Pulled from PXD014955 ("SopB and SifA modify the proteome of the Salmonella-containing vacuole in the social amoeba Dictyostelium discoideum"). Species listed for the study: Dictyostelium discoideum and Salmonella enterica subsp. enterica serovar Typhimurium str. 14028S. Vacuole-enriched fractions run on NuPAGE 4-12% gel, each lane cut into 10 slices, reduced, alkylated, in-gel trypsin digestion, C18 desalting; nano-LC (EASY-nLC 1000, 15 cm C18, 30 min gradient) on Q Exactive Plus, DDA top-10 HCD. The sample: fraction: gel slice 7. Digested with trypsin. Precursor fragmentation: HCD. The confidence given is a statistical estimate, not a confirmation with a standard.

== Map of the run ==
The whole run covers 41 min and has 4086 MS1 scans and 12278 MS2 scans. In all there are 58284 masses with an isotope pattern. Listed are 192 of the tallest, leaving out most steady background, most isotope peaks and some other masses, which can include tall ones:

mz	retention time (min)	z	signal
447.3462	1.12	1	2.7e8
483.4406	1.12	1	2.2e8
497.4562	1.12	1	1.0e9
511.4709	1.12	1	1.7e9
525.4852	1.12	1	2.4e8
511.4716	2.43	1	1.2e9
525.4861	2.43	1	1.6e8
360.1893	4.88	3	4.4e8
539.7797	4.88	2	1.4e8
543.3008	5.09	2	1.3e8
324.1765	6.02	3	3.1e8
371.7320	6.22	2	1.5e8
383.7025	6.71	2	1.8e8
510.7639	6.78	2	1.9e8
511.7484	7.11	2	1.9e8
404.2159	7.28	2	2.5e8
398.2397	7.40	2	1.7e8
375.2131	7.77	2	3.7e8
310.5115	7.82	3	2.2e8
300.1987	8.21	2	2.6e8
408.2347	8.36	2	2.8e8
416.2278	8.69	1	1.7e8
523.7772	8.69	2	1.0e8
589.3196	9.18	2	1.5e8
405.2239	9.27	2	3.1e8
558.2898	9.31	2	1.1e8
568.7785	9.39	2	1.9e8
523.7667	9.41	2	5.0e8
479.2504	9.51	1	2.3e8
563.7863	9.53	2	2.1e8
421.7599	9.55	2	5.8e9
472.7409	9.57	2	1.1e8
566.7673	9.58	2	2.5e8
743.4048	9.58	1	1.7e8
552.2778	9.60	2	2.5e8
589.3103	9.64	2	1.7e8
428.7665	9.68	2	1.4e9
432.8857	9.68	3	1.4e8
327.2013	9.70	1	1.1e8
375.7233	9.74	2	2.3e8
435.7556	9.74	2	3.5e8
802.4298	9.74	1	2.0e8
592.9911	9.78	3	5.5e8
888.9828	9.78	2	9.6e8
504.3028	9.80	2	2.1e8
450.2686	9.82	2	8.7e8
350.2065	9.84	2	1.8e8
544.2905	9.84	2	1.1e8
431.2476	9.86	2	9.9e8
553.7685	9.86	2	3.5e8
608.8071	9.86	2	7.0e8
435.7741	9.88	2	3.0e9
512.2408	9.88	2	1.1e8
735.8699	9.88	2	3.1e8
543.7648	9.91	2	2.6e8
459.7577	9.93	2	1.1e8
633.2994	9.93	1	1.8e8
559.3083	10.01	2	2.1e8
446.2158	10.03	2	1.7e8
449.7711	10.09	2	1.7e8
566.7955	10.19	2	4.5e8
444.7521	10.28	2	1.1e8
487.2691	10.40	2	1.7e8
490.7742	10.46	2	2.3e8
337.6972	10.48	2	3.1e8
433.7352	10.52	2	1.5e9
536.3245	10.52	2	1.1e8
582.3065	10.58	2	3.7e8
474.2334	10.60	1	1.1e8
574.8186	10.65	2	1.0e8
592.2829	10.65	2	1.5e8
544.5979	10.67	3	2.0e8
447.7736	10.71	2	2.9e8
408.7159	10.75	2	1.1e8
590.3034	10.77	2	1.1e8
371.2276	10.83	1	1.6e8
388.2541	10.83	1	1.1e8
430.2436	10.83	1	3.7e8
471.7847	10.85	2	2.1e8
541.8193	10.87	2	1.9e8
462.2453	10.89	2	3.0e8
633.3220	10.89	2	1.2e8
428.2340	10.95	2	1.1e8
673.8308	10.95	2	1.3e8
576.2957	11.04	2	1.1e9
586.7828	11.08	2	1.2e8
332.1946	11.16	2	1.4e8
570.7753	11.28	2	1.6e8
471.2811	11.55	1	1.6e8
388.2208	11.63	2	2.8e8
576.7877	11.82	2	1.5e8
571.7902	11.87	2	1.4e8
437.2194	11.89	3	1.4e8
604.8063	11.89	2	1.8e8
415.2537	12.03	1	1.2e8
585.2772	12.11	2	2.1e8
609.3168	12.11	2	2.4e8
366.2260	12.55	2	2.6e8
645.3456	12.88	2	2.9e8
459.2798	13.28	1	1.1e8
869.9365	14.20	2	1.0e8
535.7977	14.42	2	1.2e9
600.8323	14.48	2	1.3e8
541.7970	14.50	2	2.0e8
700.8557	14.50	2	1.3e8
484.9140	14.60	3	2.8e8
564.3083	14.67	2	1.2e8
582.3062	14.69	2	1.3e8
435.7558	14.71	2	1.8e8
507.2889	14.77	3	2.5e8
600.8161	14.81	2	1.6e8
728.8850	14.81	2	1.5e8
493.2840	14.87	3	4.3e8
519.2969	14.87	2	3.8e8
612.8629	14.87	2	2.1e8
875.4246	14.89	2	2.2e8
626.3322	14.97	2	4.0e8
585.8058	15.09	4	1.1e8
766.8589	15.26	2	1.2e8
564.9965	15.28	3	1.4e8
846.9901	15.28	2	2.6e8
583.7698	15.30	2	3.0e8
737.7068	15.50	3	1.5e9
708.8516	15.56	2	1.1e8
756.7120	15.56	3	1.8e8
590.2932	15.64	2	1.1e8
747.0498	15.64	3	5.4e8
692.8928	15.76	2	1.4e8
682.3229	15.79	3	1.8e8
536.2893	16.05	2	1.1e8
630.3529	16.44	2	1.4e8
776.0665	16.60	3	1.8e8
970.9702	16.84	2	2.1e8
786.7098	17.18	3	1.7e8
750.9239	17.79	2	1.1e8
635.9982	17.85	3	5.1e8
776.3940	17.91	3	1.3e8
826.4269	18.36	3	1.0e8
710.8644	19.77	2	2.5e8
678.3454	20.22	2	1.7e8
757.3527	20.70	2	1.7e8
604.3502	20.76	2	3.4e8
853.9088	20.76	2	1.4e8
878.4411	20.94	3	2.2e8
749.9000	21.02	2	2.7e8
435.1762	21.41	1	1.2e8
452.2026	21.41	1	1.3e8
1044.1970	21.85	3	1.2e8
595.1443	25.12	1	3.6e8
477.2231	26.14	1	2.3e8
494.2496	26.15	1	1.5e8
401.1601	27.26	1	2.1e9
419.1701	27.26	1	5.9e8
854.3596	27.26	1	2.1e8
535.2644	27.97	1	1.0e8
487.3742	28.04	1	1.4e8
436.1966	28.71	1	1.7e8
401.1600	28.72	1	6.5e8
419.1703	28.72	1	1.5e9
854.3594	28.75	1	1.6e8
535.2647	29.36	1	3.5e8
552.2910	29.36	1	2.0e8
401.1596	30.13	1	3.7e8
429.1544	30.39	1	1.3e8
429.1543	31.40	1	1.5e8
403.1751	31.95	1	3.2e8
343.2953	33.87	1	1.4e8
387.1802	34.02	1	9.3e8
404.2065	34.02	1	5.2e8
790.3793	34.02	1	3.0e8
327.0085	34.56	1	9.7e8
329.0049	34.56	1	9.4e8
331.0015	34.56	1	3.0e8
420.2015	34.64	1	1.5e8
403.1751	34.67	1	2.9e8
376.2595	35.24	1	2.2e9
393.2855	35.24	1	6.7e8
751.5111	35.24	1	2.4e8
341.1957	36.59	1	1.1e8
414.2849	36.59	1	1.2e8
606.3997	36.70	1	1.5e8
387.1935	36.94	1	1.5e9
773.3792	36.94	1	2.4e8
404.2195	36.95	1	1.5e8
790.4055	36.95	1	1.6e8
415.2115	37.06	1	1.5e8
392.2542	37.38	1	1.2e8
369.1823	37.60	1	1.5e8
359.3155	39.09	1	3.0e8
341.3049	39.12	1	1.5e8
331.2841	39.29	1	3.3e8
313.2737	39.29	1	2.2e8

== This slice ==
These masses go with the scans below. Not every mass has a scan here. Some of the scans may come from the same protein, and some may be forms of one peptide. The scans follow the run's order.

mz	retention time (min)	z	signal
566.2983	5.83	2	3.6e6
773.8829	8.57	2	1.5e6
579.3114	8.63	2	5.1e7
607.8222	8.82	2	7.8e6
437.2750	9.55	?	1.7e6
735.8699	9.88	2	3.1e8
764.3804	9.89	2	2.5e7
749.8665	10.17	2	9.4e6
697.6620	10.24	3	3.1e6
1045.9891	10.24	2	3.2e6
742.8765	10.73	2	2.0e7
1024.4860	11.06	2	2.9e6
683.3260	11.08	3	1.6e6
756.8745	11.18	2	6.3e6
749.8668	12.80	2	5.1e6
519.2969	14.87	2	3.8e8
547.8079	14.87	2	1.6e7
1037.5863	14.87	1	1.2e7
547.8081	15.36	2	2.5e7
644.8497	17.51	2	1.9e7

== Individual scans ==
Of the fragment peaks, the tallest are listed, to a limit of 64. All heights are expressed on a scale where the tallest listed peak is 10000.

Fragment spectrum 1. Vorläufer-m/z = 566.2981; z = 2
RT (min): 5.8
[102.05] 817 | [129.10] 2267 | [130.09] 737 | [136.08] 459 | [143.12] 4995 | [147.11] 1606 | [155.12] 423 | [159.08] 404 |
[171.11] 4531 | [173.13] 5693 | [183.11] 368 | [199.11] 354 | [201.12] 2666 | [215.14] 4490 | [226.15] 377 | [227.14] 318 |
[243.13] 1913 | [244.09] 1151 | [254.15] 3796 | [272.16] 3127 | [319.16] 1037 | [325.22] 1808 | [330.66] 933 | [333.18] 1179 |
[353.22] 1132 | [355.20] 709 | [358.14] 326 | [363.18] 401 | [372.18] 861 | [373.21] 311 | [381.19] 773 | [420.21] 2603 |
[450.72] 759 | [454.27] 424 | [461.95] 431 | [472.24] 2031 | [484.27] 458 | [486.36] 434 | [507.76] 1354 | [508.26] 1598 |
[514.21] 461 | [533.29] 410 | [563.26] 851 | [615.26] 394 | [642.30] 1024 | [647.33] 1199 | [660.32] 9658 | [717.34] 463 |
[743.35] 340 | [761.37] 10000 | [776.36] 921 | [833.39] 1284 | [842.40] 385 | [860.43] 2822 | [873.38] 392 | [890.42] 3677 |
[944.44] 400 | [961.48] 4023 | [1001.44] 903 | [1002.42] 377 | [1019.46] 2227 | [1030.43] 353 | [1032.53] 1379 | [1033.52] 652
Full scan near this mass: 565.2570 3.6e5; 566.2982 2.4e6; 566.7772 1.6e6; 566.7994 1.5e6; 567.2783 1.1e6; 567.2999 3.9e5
Fragment ions:
- 147.11: y1 +K
- 333.18: y3 +GE
- 563.26: y5 +TE
- 660.32: y6 +P
- 330.66: y6++
- 761.37: y7 +T
- 381.19: y7++
- 860.43: y8 +V
- 961.48: y9 +T
- 171.11: b2 +VA
- 272.16: b3 +T
- 129.10: y1-H2O
- 130.09: y1-NH3
- 642.30: y6-H2O
- 743.35: y7-H2O
- 372.18: y7-H2O++
- 472.24: y9-H2O++
- 507.76: y10-H2O++
- 254.15: b3-H2O
- 353.22: b4-H2O
- 454.27: b5-H2O
- 143.12: a2
- 173.13: int TV-CO
- 183.11: int TV-H2O
- 199.11: int TP
- 201.12: int TV
- 373.21: int ATVT
- 514.21: int PTEGE
- 102.05: imm. E
- 508.26: y10-H2O++ 13C
Putative IDs:
1. VATVTPTEGEK 99%
Protein: Uncharacterized protein DDB_G0288133 (DDB_G0288133, Q54JD4)

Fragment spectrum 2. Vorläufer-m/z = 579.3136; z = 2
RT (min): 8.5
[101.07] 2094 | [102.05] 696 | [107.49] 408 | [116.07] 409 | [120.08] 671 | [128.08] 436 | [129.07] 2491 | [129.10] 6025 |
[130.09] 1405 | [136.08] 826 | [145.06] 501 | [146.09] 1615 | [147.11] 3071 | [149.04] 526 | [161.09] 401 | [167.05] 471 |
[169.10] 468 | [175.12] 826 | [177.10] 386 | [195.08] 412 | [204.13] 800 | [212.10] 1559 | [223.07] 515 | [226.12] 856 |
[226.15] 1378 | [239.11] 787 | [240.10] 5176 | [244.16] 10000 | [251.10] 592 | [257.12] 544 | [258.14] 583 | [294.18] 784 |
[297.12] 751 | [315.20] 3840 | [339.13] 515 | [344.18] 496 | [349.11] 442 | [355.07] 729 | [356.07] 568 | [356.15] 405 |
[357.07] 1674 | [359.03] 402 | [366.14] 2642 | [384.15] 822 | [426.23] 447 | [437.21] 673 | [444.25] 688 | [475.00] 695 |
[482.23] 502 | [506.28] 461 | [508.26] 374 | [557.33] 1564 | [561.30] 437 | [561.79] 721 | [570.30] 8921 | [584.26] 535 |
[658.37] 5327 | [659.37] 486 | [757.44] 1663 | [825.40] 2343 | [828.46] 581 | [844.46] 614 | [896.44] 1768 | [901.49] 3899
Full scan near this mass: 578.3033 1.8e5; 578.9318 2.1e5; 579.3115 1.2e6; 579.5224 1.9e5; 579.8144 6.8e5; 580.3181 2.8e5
Fragment ions:
- 147.11: y1 +K
- 244.16: y2 +P
- 315.20: y3 +A
- 444.25: y4 +E
- 557.33: y5 +L
- 658.37: y6 +T
- 757.44: y7 +V
- 844.46: y8 +S
- 901.49: y9 +G
- 257.12: b2 +QQ
- 129.10: y1-H2O
- 130.09: y1-NH3
- 226.15: y2-H2O
- 426.23: y4-H2O
- 506.28: y10-H2O++
- 239.11: b2-H2O
- 240.10: b2-NH3
- 297.12: b3-NH3
- 384.15: b4-NH3
- 482.23: b5-H2O
- 584.26: b6-NH3
- 825.40: b8-H2O
- 896.44: b9-H2O
- 101.07: a1
- 570.30: p-H2O++
- 145.06: int GS
- 169.10: int AP
- 344.18: int TLE
- 102.05: imm. E
Putative IDs:
1. QQGSVTLEAPK 99%
Protein: Uncharacterized protein DDB_G0288133 (DDB_G0288133, Q54JD4)

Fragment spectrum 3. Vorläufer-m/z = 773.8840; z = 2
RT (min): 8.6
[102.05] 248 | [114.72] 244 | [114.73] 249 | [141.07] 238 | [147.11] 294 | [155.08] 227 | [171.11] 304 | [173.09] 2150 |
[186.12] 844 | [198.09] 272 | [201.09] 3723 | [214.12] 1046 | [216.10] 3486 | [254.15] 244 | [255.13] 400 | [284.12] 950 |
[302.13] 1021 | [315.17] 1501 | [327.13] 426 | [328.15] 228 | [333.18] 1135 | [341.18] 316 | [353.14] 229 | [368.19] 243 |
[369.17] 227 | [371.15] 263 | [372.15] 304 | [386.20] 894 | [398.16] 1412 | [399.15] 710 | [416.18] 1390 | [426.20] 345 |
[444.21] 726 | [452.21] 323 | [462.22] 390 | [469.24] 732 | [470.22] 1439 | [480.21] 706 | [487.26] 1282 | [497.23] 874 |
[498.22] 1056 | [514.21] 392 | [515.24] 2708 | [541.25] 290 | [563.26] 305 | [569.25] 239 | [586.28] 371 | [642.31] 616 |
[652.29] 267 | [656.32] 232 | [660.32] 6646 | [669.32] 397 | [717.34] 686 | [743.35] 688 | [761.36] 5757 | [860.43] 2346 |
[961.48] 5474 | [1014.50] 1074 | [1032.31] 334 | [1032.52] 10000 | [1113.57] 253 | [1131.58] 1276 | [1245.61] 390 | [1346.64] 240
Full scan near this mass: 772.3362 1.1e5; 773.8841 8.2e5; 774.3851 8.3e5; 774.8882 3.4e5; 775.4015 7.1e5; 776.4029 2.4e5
Relative to scan 1, the neutral mass is about 415.17 Da heavier. The peaks in common include that scan's y1, y3, y5, y6, y7, y8 and y9. Moved by the same mass: scan 1's b2 to 586.28 (b6 here).
Fragment ions:
- 147.11: y1 +K
- 333.18: y3 +GE
- 462.22: y4 +E
- 563.26: y5 +T
- 660.32: y6 +P
- 761.36: y7 +T
- 860.43: y8 +V
- 961.48: y9 +T
- 1032.52: y10 +A
- 1131.58: y11 +V
- 201.09: b2 +AE
- 302.13: b3 +T
- 416.18: b4 +N
- 515.24: b5 +V
- 586.28: b6 +A
- 315.17: y3-H2O
- 444.21: y4-H2O
- 642.31: y6-H2O
- 743.35: y7-H2O
- 1113.57: y11-H2O
- 284.12: b3-H2O
- 398.16: b4-H2O
- 399.15: b4-NH3
- 497.23: b5-H2O
- 498.22: b5-NH3
- 569.25: b6-NH3
- 669.32: b7-H2O
- 173.09: a2
- 171.11: int VA
- 186.12: int NV-CO
- 198.09: int TN-H2O
- 214.12: int NV
- 216.10: int TN
- 328.15: int PTE
- 386.20: int TNVA
- 514.21: int PTEGE
- 102.05: imm. E
Putative IDs:
1. AETNVATVTPTEGEK 99%
Protein: Uncharacterized protein DDB_G0288133 (DDB_G0288133, Q54JD4)

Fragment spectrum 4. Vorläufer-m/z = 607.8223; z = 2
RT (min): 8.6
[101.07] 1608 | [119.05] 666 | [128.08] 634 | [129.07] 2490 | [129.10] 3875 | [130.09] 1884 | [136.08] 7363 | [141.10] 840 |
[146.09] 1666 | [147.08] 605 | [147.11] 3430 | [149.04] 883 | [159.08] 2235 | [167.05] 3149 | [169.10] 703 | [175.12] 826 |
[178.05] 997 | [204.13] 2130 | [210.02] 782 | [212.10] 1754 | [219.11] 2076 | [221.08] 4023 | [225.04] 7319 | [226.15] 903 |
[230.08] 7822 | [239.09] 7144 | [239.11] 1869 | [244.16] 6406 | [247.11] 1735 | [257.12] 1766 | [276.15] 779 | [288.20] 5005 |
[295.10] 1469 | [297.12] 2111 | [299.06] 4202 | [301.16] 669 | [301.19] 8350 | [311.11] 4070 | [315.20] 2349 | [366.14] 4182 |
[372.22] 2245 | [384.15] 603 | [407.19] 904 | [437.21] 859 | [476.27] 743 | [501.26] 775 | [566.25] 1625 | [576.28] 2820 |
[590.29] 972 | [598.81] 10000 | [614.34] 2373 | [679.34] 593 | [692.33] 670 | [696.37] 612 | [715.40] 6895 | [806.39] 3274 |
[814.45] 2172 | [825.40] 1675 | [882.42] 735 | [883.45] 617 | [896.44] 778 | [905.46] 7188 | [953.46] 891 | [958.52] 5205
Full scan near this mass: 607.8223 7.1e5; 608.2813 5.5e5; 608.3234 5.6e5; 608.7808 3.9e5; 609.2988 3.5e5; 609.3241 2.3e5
Relative to scan 2, this peptide measures about 57.02 Da heavier. Shared peaks include scan 2's b2, y1, y2 and y3. Moved by the same mass: that scan's y4 to 501.26, y5 to 614.34, y6 to 715.40, y9 to 958.52.
Fragment ions:
- 147.11: y1 +K
- 244.16: y2 +P
- 315.20: y3 +A
- 501.26: y4 +E(+57.02)
- 614.34: y5 +L
- 715.40: y6 +T
- 958.52: y9 +GSV
- 257.12: b2 +QQ
- 129.10: y1-H2O
- 130.09: y1-NH3
- 226.15: y2-H2O
- 239.11: b2-H2O
- 297.12: b3-NH3
- 384.15: b4-NH3
- 696.37: b7-H2O
- 882.42: b8-H2O
- 953.46: b9-H2O
- 101.07: a1
- 598.81: p-H2O++
Putative IDs:
1. QQGSVTLE(+57.02)APK 70%
Protein: Uncharacterized protein DDB_G0288133 (DDB_G0288133, Q54JD4), if the peptide is right

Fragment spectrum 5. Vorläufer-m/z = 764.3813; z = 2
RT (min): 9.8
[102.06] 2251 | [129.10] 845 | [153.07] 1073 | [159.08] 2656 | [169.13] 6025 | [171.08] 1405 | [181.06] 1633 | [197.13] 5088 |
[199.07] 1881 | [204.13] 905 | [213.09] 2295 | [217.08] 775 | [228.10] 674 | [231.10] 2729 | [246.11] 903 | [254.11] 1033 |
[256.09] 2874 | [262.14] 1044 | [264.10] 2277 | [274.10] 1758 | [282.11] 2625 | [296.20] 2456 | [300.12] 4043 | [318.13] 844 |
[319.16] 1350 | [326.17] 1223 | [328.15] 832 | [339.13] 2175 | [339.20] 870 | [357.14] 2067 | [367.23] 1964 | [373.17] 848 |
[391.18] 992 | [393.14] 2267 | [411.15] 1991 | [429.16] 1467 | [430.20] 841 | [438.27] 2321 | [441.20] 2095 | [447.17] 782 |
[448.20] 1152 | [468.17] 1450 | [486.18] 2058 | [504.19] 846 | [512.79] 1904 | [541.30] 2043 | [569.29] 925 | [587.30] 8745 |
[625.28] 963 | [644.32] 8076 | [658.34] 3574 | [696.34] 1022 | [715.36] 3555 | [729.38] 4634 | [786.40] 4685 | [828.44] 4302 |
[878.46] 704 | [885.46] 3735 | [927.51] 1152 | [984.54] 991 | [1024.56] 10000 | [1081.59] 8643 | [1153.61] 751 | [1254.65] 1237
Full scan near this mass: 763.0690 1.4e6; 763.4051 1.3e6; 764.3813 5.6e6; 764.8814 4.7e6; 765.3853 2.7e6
Fragment ions:
- 262.14: y2 +DK
- 391.18: y3 +E
- 587.30: y5 +PV
- 658.34: y6 +A
- 729.38: y7 +A
- 828.44: y8 +V
- 927.51: y9 +V
- 1024.56: y10 +P
- 512.79: y10++
- 1153.61: y11 +E
- 1254.65: y12 +T
- 274.10: b2 +E(+57.02)S
- 504.19: b4 +TE
- 129.10: y1-H2O
- 373.17: y3-H2O
- 569.29: y5-H2O
- 256.09: b2-H2O
- 357.14: b3-H2O
- 486.18: b4-H2O
- 159.08: a1
- 246.11: a2
- 296.20: int PVV
- 300.12: int STE-H2O
- 318.13: int STE
- 326.17: int EPV
- 328.15: int TEP
- 339.20: int VAAP
- 367.23: int PVVA
- 438.27: int PVVAA
- 441.20: int PVED
- 102.06: imm. E
Putative IDs:
1. E(+57.02)STEPVVAAPVEDK 25%
2. ESTEPVVAAPVED(+57.02)K 15%
3. (+57.02)-ESTEPVVAAPVEDK 15%
4. ESTEPVVAAPVE(+57.02)DK 5%
Protein: Uncharacterized protein DDB_G0288133 (DDB_G0288133, Q54JD4), if the peptide is right

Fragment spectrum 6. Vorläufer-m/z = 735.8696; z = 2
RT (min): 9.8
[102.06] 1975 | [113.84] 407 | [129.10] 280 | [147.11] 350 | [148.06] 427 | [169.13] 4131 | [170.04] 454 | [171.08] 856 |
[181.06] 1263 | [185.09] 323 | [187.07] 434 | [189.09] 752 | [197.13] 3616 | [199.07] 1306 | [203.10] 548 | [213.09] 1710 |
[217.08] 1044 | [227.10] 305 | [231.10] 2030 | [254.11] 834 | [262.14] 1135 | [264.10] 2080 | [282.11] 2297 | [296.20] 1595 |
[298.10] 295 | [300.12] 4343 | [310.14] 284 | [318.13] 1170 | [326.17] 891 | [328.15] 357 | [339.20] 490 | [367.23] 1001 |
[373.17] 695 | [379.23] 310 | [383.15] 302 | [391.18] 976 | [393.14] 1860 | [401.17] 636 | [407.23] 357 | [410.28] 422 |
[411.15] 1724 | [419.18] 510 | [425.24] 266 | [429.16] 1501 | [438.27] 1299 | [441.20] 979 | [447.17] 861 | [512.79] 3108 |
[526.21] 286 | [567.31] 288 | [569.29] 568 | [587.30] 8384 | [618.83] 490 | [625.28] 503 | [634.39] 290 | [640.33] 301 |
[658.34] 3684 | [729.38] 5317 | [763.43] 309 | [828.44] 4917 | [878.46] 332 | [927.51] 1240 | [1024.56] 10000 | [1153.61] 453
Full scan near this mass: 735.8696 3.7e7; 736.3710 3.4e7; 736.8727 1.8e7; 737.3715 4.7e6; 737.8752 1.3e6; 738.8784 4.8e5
Fragment ions:
- 147.11: y1 +K
- 262.14: y2 +D
- 391.18: y3 +E
- 587.30: y5 +PV
- 658.34: y6 +A
- 729.38: y7 +A
- 828.44: y8 +V
- 927.51: y9 +V
- 1024.56: y10 +P
- 512.79: y10++
- 1153.61: y11 +E
- 217.08: b2 +ES
- 318.13: b3 +T
- 447.17: b4 +E
- 129.10: y1-H2O
- 373.17: y3-H2O
- 569.29: y5-H2O
- 640.33: y6-H2O
- 618.83: y12-H2O++
- 199.07: b2-H2O
- 300.12: b3-H2O
- 429.16: b4-H2O
- 526.21: b5-H2O
- 625.28: b6-H2O
- 102.06: a1
- 189.09: a2
- 419.18: a4
- 169.13: int PV-CO
- 197.13: int PV
- 203.10: int TE-CO
- 213.09: int TE-H2O
- 227.10: int EP
- 231.10: int TE
- 296.20: int PVV
- 310.14: int TEP-H2O
- 326.17: int EPV
- 328.15: int TEP
- 339.20: int VAAP
- 367.23: int PVVA
- 425.24: int EPVV
- 438.27: int PVVAA
- 441.20: int PVED
Putative IDs:
1. ESTEPVVAAPVEDK 99%
Protein: Uncharacterized protein DDB_G0288133 (DDB_G0288133, Q54JD4)

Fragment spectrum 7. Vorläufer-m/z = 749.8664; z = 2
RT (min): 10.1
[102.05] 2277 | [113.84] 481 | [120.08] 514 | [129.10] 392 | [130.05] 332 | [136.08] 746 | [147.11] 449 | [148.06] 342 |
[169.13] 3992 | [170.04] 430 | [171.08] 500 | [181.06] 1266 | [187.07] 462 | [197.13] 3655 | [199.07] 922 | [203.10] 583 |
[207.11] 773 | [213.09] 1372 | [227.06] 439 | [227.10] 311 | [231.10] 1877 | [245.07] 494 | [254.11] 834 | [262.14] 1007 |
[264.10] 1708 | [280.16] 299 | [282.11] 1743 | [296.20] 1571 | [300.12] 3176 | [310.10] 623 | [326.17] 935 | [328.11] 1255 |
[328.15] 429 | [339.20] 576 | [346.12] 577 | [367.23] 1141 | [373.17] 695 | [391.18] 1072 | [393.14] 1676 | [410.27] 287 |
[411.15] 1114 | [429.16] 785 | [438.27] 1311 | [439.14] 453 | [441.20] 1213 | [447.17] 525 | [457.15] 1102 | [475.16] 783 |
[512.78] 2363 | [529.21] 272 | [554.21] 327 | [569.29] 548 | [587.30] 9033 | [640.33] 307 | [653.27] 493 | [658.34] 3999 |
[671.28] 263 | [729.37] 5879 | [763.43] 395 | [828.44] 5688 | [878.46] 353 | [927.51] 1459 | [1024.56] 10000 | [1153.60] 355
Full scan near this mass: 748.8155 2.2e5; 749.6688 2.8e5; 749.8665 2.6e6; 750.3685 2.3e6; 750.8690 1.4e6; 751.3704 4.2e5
Fragment ions:
- 147.11: y1 +K
- 262.14: y2 +D
- 391.18: y3 +E
- 587.30: y5 +PV
- 658.34: y6 +A
- 729.37: y7 +A
- 828.44: y8 +V
- 927.51: y9 +V
- 1024.56: y10 +P
- 512.78: y10++
- 1153.60: y11 +E
- 245.07: b2 +ES(+27.99)
- 346.12: b3 +T
- 475.16: b4 +E
- 671.28: b6 +PV
- 129.10: y1-H2O
- 373.17: y3-H2O
- 569.29: y5-H2O
- 640.33: y6-H2O
- 227.06: b2-H2O
- 328.11: b3-H2O
- 457.15: b4-H2O
- 554.21: b5-H2O
- 653.27: b6-H2O
- 102.05: a1
- 447.17: a4
- 169.13: int PV-CO
- 197.13: int PV
- 203.10: int TE-CO
- 213.09: int TE-H2O
- 227.10: int EP
- 231.10: int TE
- 296.20: int PVV
- 326.17: int EPV
- 328.15: int TEP
- 339.20: int VAAP
- 367.23: int PVVA
- 438.27: int PVVAA
- 441.20: int PVED
Putative IDs:
1. ES(+27.99)TEPVVAAPVEDK 45%
2. (+27.99)-ESTEPVVAAPVEDK 40%
Protein: Uncharacterized protein DDB_G0288133 (DDB_G0288133, Q54JD4)

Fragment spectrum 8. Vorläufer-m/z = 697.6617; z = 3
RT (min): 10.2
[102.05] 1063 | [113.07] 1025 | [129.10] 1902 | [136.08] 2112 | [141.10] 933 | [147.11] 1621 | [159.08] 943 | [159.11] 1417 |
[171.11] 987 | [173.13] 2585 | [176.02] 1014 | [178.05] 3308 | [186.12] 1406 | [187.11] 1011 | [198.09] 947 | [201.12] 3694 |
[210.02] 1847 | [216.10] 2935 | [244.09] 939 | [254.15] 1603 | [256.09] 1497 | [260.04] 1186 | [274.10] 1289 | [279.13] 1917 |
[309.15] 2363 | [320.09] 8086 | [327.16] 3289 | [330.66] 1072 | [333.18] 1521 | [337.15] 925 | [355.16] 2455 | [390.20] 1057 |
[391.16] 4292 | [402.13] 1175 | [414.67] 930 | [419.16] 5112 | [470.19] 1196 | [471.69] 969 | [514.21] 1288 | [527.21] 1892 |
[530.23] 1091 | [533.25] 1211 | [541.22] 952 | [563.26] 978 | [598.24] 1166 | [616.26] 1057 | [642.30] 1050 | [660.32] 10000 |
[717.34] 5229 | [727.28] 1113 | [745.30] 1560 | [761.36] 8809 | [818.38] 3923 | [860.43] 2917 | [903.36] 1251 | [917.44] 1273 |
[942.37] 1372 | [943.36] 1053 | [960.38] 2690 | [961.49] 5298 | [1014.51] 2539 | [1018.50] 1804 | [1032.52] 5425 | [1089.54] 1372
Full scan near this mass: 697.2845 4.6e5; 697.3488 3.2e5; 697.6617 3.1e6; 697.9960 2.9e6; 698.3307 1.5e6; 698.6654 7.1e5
Compared with scan 3, this peptide measures about 544.21 Da heavier. Recurring here: that scan's y1, y3, y5, y6, y7, y8 and y10. Moved by the same mass: scan 3's b2 to 745.30 (b7 here), b4 to 960.38 (b9 here).
Fragment ions:
- 147.11: y1 +K
- 333.18: y3 +GE
- 563.26: y5 +TE
- 660.32: y6 +P
- 330.66: y6++
- 761.36: y7 +T
- 860.43: y8 +V
- 1032.52: y10 +AT
- 274.10: b3 +EGS
- 616.26: b6 +VD(+57.02)A
- 745.30: b7 +E
- 960.38: b9 +TN
- 129.10: y1-H2O
- 1014.51: y10-H2O
- 256.09: b3-H2O
- 355.16: b4-H2O
- 527.21: b5-H2O
- 598.24: b6-H2O
- 727.28: b7-H2O
- 942.37: b9-H2O
- 943.36: b9-NH3
- 102.05: a1
- 159.08: a2
- 159.11: int SV-CO
- 171.11: int VA
- 173.13: int TV-CO
- 187.11: int SV
- 198.09: int TN-H2O
- 201.12: int TV
- 216.10: int TN
- 244.09: int D(+57.02)A
- 514.21: int PTEGE
Putative IDs:
1. EGSVD(+57.02)AETNVATVTPTEGEK 60%
2. EGSVDAE(+57.02)TNVATVTPTEGEK 10%
Protein: Uncharacterized protein DDB_G0288133 (DDB_G0288133, Q54JD4), if the peptide is right

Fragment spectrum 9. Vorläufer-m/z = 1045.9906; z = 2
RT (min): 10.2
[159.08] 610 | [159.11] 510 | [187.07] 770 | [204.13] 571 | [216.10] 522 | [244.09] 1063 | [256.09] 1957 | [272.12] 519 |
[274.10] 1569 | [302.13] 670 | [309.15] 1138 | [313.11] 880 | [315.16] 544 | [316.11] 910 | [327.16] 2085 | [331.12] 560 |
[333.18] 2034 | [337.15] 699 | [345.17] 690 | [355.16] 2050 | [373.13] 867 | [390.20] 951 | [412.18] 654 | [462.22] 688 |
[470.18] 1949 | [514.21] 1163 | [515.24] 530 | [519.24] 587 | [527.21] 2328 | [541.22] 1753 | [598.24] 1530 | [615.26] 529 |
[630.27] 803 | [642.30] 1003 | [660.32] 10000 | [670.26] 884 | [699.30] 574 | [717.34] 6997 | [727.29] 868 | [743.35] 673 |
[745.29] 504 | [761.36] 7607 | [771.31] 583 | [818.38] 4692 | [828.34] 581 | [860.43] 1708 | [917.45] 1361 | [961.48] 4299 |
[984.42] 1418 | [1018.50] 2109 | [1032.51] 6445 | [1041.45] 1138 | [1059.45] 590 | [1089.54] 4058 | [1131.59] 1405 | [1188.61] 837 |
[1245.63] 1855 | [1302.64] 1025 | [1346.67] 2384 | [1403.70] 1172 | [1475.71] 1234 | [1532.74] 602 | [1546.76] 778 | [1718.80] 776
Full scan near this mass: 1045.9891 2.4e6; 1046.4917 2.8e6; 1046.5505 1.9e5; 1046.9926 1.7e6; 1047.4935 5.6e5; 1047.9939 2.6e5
Compared with scan 3, the neutral mass is about 544.21 Da heavier. Recurring here: that scan's y3, y4, y6, y7, y8, y9, y10 and y11. Moved by the same mass: that scan's b2 to 745.29 (b7 here), b5 to 1059.45 (b10 here).
Fragment ions:
- 333.18: y3 +GEK
- 462.22: y4 +E
- 660.32: y6 +PT
- 761.36: y7 +T
- 860.43: y8 +V
- 961.48: y9 +T
- 1032.51: y10 +A
- 1131.59: y11 +V
- 1245.63: y12 +N
- 1346.67: y13 +T
- 1475.71: y14 +E
- 1546.76: y15 +A
- 1718.80: y16 +D(+57.02)
- 187.07: b2 +EG
- 274.10: b3 +S
- 745.29: b7
- 1059.45: b10 +TNV
- 315.16: y3-H2O
- 642.30: y6-H2O
- 743.35: y7-H2O
- 256.09: b3-H2O
- 355.16: b4-H2O
- 527.21: b5-H2O
- 598.24: b6-H2O
- 727.29: b7-H2O
- 828.34: b8-H2O
- 1041.45: b10-H2O
- 159.08: a2
- 216.10: int TN
- 244.09: int D(+57.02)A
- 272.12: int VD(+57.02)
- 302.13: int AET
- 316.11: int EGE
- 373.13: int D(+57.02)AE
- 514.21: int PTEGE
Putative IDs:
1. EGSVD(+57.02)AETNVATVTPTEGEK 70%
Protein: Uncharacterized protein DDB_G0288133 (DDB_G0288133, Q54JD4), if the peptide is right

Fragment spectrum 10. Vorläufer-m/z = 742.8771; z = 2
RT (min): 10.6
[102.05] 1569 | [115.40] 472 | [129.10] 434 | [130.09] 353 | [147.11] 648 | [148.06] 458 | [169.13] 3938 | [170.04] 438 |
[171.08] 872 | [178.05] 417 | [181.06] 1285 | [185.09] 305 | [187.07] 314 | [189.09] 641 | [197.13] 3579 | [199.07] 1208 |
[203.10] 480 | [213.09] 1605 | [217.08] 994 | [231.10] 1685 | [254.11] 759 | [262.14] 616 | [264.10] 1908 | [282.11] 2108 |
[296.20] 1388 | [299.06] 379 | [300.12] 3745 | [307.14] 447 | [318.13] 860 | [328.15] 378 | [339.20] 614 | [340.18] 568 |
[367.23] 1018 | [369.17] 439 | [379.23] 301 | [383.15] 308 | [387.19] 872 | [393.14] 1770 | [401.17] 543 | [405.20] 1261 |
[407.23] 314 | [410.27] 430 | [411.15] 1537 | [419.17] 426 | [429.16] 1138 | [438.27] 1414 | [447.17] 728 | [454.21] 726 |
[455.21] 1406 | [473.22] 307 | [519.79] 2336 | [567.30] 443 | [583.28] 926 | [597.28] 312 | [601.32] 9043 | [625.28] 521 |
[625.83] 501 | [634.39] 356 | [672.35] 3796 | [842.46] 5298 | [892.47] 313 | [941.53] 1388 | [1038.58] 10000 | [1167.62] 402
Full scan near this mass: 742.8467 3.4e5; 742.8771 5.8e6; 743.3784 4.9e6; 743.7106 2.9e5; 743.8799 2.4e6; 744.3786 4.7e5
Relative to scan 6, the neutral mass is about 14.02 Da heavier. Shared peaks include that scan's b2, b3, b4, y1 and y2. Moved by the same mass: that scan's y3 to 405.20, y5 to 601.32, y6 to 672.35, y8 to 842.46, y9 to 941.53.
Fragment ions:
- 147.11: y1 +K
- 262.14: y2 +D
- 405.20: y3 +E(+14.02)
- 601.32: y5 +PV
- 672.35: y6 +A
- 842.46: y8 +VA
- 941.53: y9 +V
- 1038.58: y10 +P
- 519.79: y10++
- 1167.62: y11 +E
- 217.08: b2 +ES
- 318.13: b3 +T
- 447.17: b4 +E
- 129.10: y1-H2O
- 130.09: y1-NH3
- 387.19: y3-H2O
- 625.83: y12-H2O++
- 199.07: b2-H2O
- 300.12: b3-H2O
- 429.16: b4-H2O
- 625.28: b6-H2O
- 102.05: a1
- 189.09: a2
- 419.17: a4
- 169.13: int PV-CO
- 197.13: int PV
- 203.10: int TE-CO
- 213.09: int TE-H2O
- 231.10: int TE
- 296.20: int PVV
- 328.15: int TEP
- 339.20: int VAAP
- 340.18: int PVE(+14.02)
- 367.23: int PVVA
- 438.27: int PVVAA
- 455.21: int PVE(+14.02)D
Putative IDs:
1. ESTEPVVAAPVE(+14.02)DK 90%
Protein: Uncharacterized protein DDB_G0288133 (DDB_G0288133, Q54JD4)

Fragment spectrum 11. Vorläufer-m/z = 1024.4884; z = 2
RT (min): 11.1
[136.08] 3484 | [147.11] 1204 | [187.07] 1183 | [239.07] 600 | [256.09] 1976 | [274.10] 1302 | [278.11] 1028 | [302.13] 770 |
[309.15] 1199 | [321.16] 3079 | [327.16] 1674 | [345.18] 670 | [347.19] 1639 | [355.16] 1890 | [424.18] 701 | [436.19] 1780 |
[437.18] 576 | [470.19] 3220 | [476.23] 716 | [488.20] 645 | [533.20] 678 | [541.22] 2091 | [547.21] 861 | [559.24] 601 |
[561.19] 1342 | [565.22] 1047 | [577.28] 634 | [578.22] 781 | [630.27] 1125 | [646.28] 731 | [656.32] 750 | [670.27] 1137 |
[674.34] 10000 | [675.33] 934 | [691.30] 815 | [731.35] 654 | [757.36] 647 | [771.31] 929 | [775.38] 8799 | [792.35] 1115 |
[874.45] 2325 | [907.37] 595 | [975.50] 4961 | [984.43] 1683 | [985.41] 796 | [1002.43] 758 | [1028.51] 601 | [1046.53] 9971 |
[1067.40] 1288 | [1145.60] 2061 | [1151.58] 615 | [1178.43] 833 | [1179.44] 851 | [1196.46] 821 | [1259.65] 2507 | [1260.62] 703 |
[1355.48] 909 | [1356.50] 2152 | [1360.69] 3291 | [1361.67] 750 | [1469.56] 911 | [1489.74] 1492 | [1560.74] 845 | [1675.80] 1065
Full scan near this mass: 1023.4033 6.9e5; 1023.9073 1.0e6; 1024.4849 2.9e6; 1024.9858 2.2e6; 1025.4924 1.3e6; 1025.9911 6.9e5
Fragment ions:
- 147.11: y1 +K
- 347.19: y3 +GE(+14.02)
- 476.23: y4 +E
- 577.28: y5 +T
- 674.34: y6 +P
- 775.38: y7 +T
- 874.45: y8 +V
- 975.50: y9 +T
- 1046.53: y10 +A
- 1145.60: y11 +V
- 1259.65: y12 +N
- 1360.69: y13 +T
- 1489.74: y14 +E
- 1675.80: y16 +DA
- 187.07: b2 +EG
- 274.10: b3 +S
- 488.20: b5 +VD
- 559.24: b6 +A
- 1002.43: b10
- 656.32: y6-H2O
- 757.36: y7-H2O
- 256.09: b3-H2O
- 355.16: b4-H2O
- 470.19: b5-H2O
- 541.22: b6-H2O
- 670.27: b7-H2O
- 771.31: b8-H2O
- 984.43: b10-H2O
- 985.41: b10-NH3
- 302.13: int SVD
Putative IDs:
1. EGSVDAETNVATVTPTEGE(+14.02)K 85%
Protein: Uncharacterized protein DDB_G0288133 (DDB_G0288133, Q54JD4)

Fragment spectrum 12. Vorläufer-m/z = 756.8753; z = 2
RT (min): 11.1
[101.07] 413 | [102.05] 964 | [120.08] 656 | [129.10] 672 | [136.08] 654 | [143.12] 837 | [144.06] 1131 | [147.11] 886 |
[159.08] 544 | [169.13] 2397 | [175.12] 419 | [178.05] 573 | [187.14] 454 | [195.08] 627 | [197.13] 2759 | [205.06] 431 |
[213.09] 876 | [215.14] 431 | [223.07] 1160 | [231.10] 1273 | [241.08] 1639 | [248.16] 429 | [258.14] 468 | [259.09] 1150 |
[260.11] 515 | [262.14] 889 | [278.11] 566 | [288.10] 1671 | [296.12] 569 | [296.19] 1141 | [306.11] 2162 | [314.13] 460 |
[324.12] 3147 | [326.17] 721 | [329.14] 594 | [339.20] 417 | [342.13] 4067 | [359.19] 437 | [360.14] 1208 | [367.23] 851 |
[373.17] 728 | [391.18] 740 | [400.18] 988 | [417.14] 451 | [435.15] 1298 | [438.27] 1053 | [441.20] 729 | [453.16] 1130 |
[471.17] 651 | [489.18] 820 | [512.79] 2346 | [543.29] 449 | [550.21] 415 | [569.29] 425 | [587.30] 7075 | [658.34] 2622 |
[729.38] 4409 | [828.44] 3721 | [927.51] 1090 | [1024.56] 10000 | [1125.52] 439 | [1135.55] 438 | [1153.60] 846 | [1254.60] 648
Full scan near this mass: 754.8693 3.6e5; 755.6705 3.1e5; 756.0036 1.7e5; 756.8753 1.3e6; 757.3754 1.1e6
Compared with scan 6, this peptide measures about 42.01 Da heavier. Recurring here: scan 6's y5, y6, y7, y8, y9, y10, y10++ and y11. Shifted by that mass: that scan's b2 to 259.09, b3 to 360.14, b4 to 489.18.
Fragment ions:
- 147.11: y1 +K
- 262.14: y2 +D
- 391.18: y3 +E
- 587.30: y5 +PV
- 658.34: y6 +A
- 729.38: y7 +A
- 828.44: y8 +V
- 927.51: y9 +V
- 1024.56: y10 +P
- 512.79: y10++
- 1153.60: y11 +E
- 259.09: b2 +(+42.01)-ES
- 360.14: b3 +T
- 489.18: b4 +E
- 129.10: y1-H2O
- 373.17: y3-H2O
- 569.29: y5-H2O
- 241.08: b2-H2O
- 342.13: b3-H2O
- 471.17: b4-H2O
- 144.06: a1
- 231.10: a2
- 169.13: int PV-CO
- 197.13: int PV
- 296.19: int PVV
- 326.17: int EPV
- 339.20: int VAAP
- 367.23: int PVVA
- 438.27: int PVVAA
- 441.20: int PVED
- 102.05: imm. E
Putative IDs:
1. (+42.01)-ESTEPVVAAPVEDK 85%
Protein: Uncharacterized protein DDB_G0288133 (DDB_G0288133, Q54JD4)

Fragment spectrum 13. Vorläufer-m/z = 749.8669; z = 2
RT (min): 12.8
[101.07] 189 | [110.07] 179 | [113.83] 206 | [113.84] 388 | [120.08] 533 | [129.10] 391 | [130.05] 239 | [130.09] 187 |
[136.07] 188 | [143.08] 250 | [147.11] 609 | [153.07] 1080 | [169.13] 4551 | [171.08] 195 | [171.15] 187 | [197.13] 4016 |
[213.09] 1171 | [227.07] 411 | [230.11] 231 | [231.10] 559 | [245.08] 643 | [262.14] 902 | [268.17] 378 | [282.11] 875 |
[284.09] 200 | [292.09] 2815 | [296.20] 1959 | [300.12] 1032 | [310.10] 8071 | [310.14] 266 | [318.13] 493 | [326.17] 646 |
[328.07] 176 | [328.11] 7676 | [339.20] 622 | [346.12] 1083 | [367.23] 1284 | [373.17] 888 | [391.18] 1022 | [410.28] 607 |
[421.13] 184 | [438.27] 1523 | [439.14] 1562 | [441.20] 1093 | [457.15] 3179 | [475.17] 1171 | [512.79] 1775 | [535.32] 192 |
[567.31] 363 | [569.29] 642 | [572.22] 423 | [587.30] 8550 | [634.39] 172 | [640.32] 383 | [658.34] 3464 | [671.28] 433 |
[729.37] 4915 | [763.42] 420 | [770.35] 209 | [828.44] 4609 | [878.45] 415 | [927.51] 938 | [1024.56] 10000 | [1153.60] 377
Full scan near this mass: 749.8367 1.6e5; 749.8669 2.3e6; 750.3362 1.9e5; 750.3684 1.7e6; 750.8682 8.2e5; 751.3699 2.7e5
Against scan 6, this peptide measures about 27.99 Da heavier. Recurring here: scan 6's y5, y6, y7, y8, y9, y10, y10++ and y11. Shifted by that mass: scan 6's b2 to 245.08, b3 to 346.12, b4 to 475.17.
Fragment ions:
- 147.11: y1 +K
- 262.14: y2 +D
- 391.18: y3 +E
- 587.30: y5 +PV
- 658.34: y6 +A
- 729.37: y7 +A
- 828.44: y8 +V
- 927.51: y9 +V
- 1024.56: y10 +P
- 512.79: y10++
- 1153.60: y11 +E
- 245.08: b2 +(+27.99)-ES
- 346.12: b3 +T
- 475.17: b4 +E
- 572.22: b5 +P
- 671.28: b6 +V
- 770.35: b7 +V
- 129.10: y1-H2O
- 130.09: y1-NH3
- 373.17: y3-H2O
- 569.29: y5-H2O
- 640.32: y6-H2O
- 227.07: b2-H2O
- 328.11: b3-H2O
- 457.15: b4-H2O
- 130.05: a1
- 318.13: a3
- 143.08: int AA
- 169.13: int PV-CO
- 197.13: int PV
- 213.09: int TE-H2O
- 231.10: int TE
- 268.17: int APV
- 296.20: int PVV
- 326.17: int EPV
- 339.20: int VAAP
- 367.23: int PVVA
- 438.27: int PVVAA
- 441.20: int PVED
- 535.32: int PVVAAP
Putative IDs:
1. (+27.99)-ESTEPVVAAPVEDK 65%
2. ES(+27.99)TEPVVAAPVEDK 25%
Protein: Uncharacterized protein DDB_G0288133 (DDB_G0288133, Q54JD4)

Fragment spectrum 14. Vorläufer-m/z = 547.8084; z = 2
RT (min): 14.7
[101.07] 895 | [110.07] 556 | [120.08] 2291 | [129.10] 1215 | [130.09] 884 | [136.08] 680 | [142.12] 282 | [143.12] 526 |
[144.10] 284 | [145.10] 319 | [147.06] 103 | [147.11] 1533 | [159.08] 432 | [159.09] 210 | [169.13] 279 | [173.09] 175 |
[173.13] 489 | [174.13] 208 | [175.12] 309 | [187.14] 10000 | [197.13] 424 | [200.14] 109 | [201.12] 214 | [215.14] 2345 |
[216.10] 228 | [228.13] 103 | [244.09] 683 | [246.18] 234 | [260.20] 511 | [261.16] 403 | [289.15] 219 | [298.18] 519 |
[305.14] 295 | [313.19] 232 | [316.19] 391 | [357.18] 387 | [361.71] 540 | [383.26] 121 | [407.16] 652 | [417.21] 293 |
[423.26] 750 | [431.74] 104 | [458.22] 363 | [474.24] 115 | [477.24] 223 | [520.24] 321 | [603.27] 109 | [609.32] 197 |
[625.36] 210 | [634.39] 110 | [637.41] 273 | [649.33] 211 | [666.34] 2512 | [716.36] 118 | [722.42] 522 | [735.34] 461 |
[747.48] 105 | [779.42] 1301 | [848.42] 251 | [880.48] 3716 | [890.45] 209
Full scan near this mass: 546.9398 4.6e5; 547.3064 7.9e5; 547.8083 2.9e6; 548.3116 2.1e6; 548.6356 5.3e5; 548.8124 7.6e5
Fragment ions:
- 147.11: y1 +K
- 260.20: y2 +L
- 423.26: y3 +Y
- 609.32: y4 +E(+57.02)
- 666.34: y5 +G
- 779.42: y6 +L
- 880.48: y7 +T
- 215.14: b2 +TL
- 316.19: b3 +T
- 129.10: y1-H2O
- 130.09: y1-NH3
- 649.33: y5-NH3
- 431.74: y7-H2O++
- 197.13: b2-H2O
- 298.18: b3-H2O
- 187.14: a2
- 216.10: int GE(+57.02)-CO
- 244.09: int GE(+57.02)
- 357.18: int LGE(+57.02)
- 407.16: int GE(+57.02)Y
- 458.22: int TLGE(+57.02)
- 520.24: int LGE(+57.02)Y
- 136.08: imm. Y
Putative IDs:
1. TLTLGE(+57.02)YLK 90%
Protein: Uncharacterized protein DDB_G0288133 (DDB_G0288133, Q54JD4)

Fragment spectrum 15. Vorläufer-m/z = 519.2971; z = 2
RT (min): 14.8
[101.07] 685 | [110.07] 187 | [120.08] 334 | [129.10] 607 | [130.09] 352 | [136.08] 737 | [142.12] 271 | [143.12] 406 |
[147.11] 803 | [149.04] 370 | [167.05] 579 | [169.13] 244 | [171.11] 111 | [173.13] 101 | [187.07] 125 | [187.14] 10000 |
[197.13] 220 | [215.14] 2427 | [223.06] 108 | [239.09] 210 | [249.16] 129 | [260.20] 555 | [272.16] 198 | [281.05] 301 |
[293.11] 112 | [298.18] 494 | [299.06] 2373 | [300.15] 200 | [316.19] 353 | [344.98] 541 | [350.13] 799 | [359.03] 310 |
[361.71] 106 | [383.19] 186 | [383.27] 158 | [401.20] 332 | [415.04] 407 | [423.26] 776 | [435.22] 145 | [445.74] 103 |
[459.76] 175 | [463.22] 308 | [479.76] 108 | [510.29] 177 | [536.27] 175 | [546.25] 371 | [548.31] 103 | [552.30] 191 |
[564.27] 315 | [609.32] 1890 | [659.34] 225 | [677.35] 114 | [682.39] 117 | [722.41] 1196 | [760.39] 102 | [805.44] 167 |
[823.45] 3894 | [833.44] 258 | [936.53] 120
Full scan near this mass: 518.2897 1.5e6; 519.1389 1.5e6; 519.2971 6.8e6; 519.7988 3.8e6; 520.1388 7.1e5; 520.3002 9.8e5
Against scan 14, this peptide measures about 57.02 Da lighter. Recurring here: that scan's b2, b3, y1, y2 and y3. Moved by the same mass: scan 14's y4 to 552.30, y5 to 609.32, y6 to 722.41, y7 to 823.45.
Fragment ions:
- 147.11: y1 +K
- 260.20: y2 +L
- 423.26: y3 +Y
- 552.30: y4 +E
- 609.32: y5 +G
- 722.41: y6 +L
- 361.71: y6++
- 823.45: y7 +T
- 936.53: y8 +L
- 215.14: b2 +TL
- 316.19: b3 +T
- 129.10: y1-H2O
- 130.09: y1-NH3
- 805.44: y7-H2O
- 459.76: y8-H2O++
- 197.13: b2-H2O
- 298.18: b3-H2O
- 760.39: b7-H2O
- 187.14: a2
- 510.29: p-H2O++
- 143.12: int LG-CO
- 171.11: int LG
- 187.07: int GE
- 272.16: int TLG
- 293.11: int EY
- 300.15: int LGE
- 350.13: int GEY
- 401.20: int TLGE
- 463.22: int LGEY
- 136.08: imm. Y
Putative IDs:
1. TLTLGEYLK 99%
Protein: Uncharacterized protein DDB_G0288133 (DDB_G0288133, Q54JD4)

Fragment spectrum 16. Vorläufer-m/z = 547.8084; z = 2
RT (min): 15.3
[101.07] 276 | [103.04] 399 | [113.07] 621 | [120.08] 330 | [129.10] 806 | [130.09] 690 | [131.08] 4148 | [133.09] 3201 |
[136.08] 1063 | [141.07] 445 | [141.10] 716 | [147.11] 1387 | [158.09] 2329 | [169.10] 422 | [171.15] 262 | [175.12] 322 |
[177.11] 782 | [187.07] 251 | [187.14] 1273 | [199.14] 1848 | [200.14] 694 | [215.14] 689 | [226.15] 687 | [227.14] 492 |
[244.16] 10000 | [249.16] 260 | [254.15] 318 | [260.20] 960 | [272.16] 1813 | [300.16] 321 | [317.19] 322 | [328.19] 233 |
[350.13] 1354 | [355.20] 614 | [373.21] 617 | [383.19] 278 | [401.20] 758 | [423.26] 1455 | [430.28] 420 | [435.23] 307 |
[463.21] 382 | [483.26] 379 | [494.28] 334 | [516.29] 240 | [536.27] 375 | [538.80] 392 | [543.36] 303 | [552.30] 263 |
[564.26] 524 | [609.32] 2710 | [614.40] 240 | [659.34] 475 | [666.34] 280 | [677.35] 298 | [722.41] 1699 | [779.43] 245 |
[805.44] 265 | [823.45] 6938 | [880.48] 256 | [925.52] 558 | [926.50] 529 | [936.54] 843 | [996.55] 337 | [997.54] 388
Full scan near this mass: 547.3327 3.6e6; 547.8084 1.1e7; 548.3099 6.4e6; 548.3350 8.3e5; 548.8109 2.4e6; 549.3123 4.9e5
Same precursor as scan 14. A modification may sit on another residue here, which would move the fragments between the two sites. Recurring here: scan 14's y1, y2 and y3.
Fragment ions:
- 147.11: y1 +K
- 260.20: y2 +L
- 423.26: y3 +Y
- 552.30: y4 +E
- 609.32: y5 +G
- 722.41: y6 +L
- 823.45: y7 +T
- 936.54: y8 +L
- 272.16: b2 +(+57.02)-TL
- 373.21: b3 +T
- 129.10: y1-H2O
- 130.09: y1-NH3
- 805.44: y7-H2O
- 254.15: b2-H2O
- 355.20: b3-H2O
- 131.08: a1
- 244.16: a2
- 538.80: p-H2O++
- 187.07: int GE
- 187.14: int LT-CO
- 215.14: int LT
- 300.16: int LGE
- 350.13: int GEY
- 401.20: int TLGE
- 136.08: imm. Y
Putative IDs:
1. (+57.02)-TLTLGEYLK 80%
Protein: Uncharacterized protein DDB_G0288133 (DDB_G0288133, Q54JD4), if the peptide is right

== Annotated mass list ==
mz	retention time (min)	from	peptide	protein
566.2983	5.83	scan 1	VATVTPTEGEK	DDB_G0288133
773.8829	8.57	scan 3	AETNVATVTPTEGEK	DDB_G0288133
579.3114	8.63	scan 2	QQGSVTLEAPK	DDB_G0288133
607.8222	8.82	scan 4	QQGSVTLE(+57.02)APK (uncertain)	DDB_G0288133, if the peptide is right
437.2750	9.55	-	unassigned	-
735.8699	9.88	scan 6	ESTEPVVAAPVEDK	DDB_G0288133
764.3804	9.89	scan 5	E(+57.02)STEPVVAAPVEDK (only a guess)	DDB_G0288133, if the peptide is right
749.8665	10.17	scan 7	ES(+27.99)TEPVVAAPVEDK (site uncertain)	DDB_G0288133
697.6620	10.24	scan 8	EGSVD(+57.02)AETNVATVTPTEGEK (uncertain)	DDB_G0288133, if the peptide is right
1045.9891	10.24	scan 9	EGSVD(+57.02)AETNVATVTPTEGEK (uncertain)	DDB_G0288133, if the peptide is right
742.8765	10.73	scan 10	ESTEPVVAAPVE(+14.02)DK	DDB_G0288133
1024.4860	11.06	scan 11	EGSVDAETNVATVTPTEGE(+14.02)K	DDB_G0288133
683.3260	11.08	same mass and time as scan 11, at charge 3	EGSVDAETNVATVTPTEGE(+14.02)K	DDB_G0288133
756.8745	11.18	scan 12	(+42.01)-ESTEPVVAAPVEDK	DDB_G0288133
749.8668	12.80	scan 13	(+27.99)-ESTEPVVAAPVEDK (site uncertain)	DDB_G0288133
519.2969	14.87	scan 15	TLTLGEYLK	DDB_G0288133
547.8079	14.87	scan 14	TLTLGE(+57.02)YLK	DDB_G0288133
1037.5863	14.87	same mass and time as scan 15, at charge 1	TLTLGEYLK	DDB_G0288133
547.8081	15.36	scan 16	(+57.02)-TLTLGEYLK (uncertain)	DDB_G0288133, if the peptide is right
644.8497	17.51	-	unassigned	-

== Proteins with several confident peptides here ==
- Scans 1, 2, 3, 6, 7, 10, 11, 12, 13, 14 and 15: 6 peptides of Uncharacterized protein DDB_G0288133 (DDB_G0288133, Q54JD4). These scans cover residues 130-183 of its 265 residues. Scans 4, 5, 8, 9 and 16 may belong here too.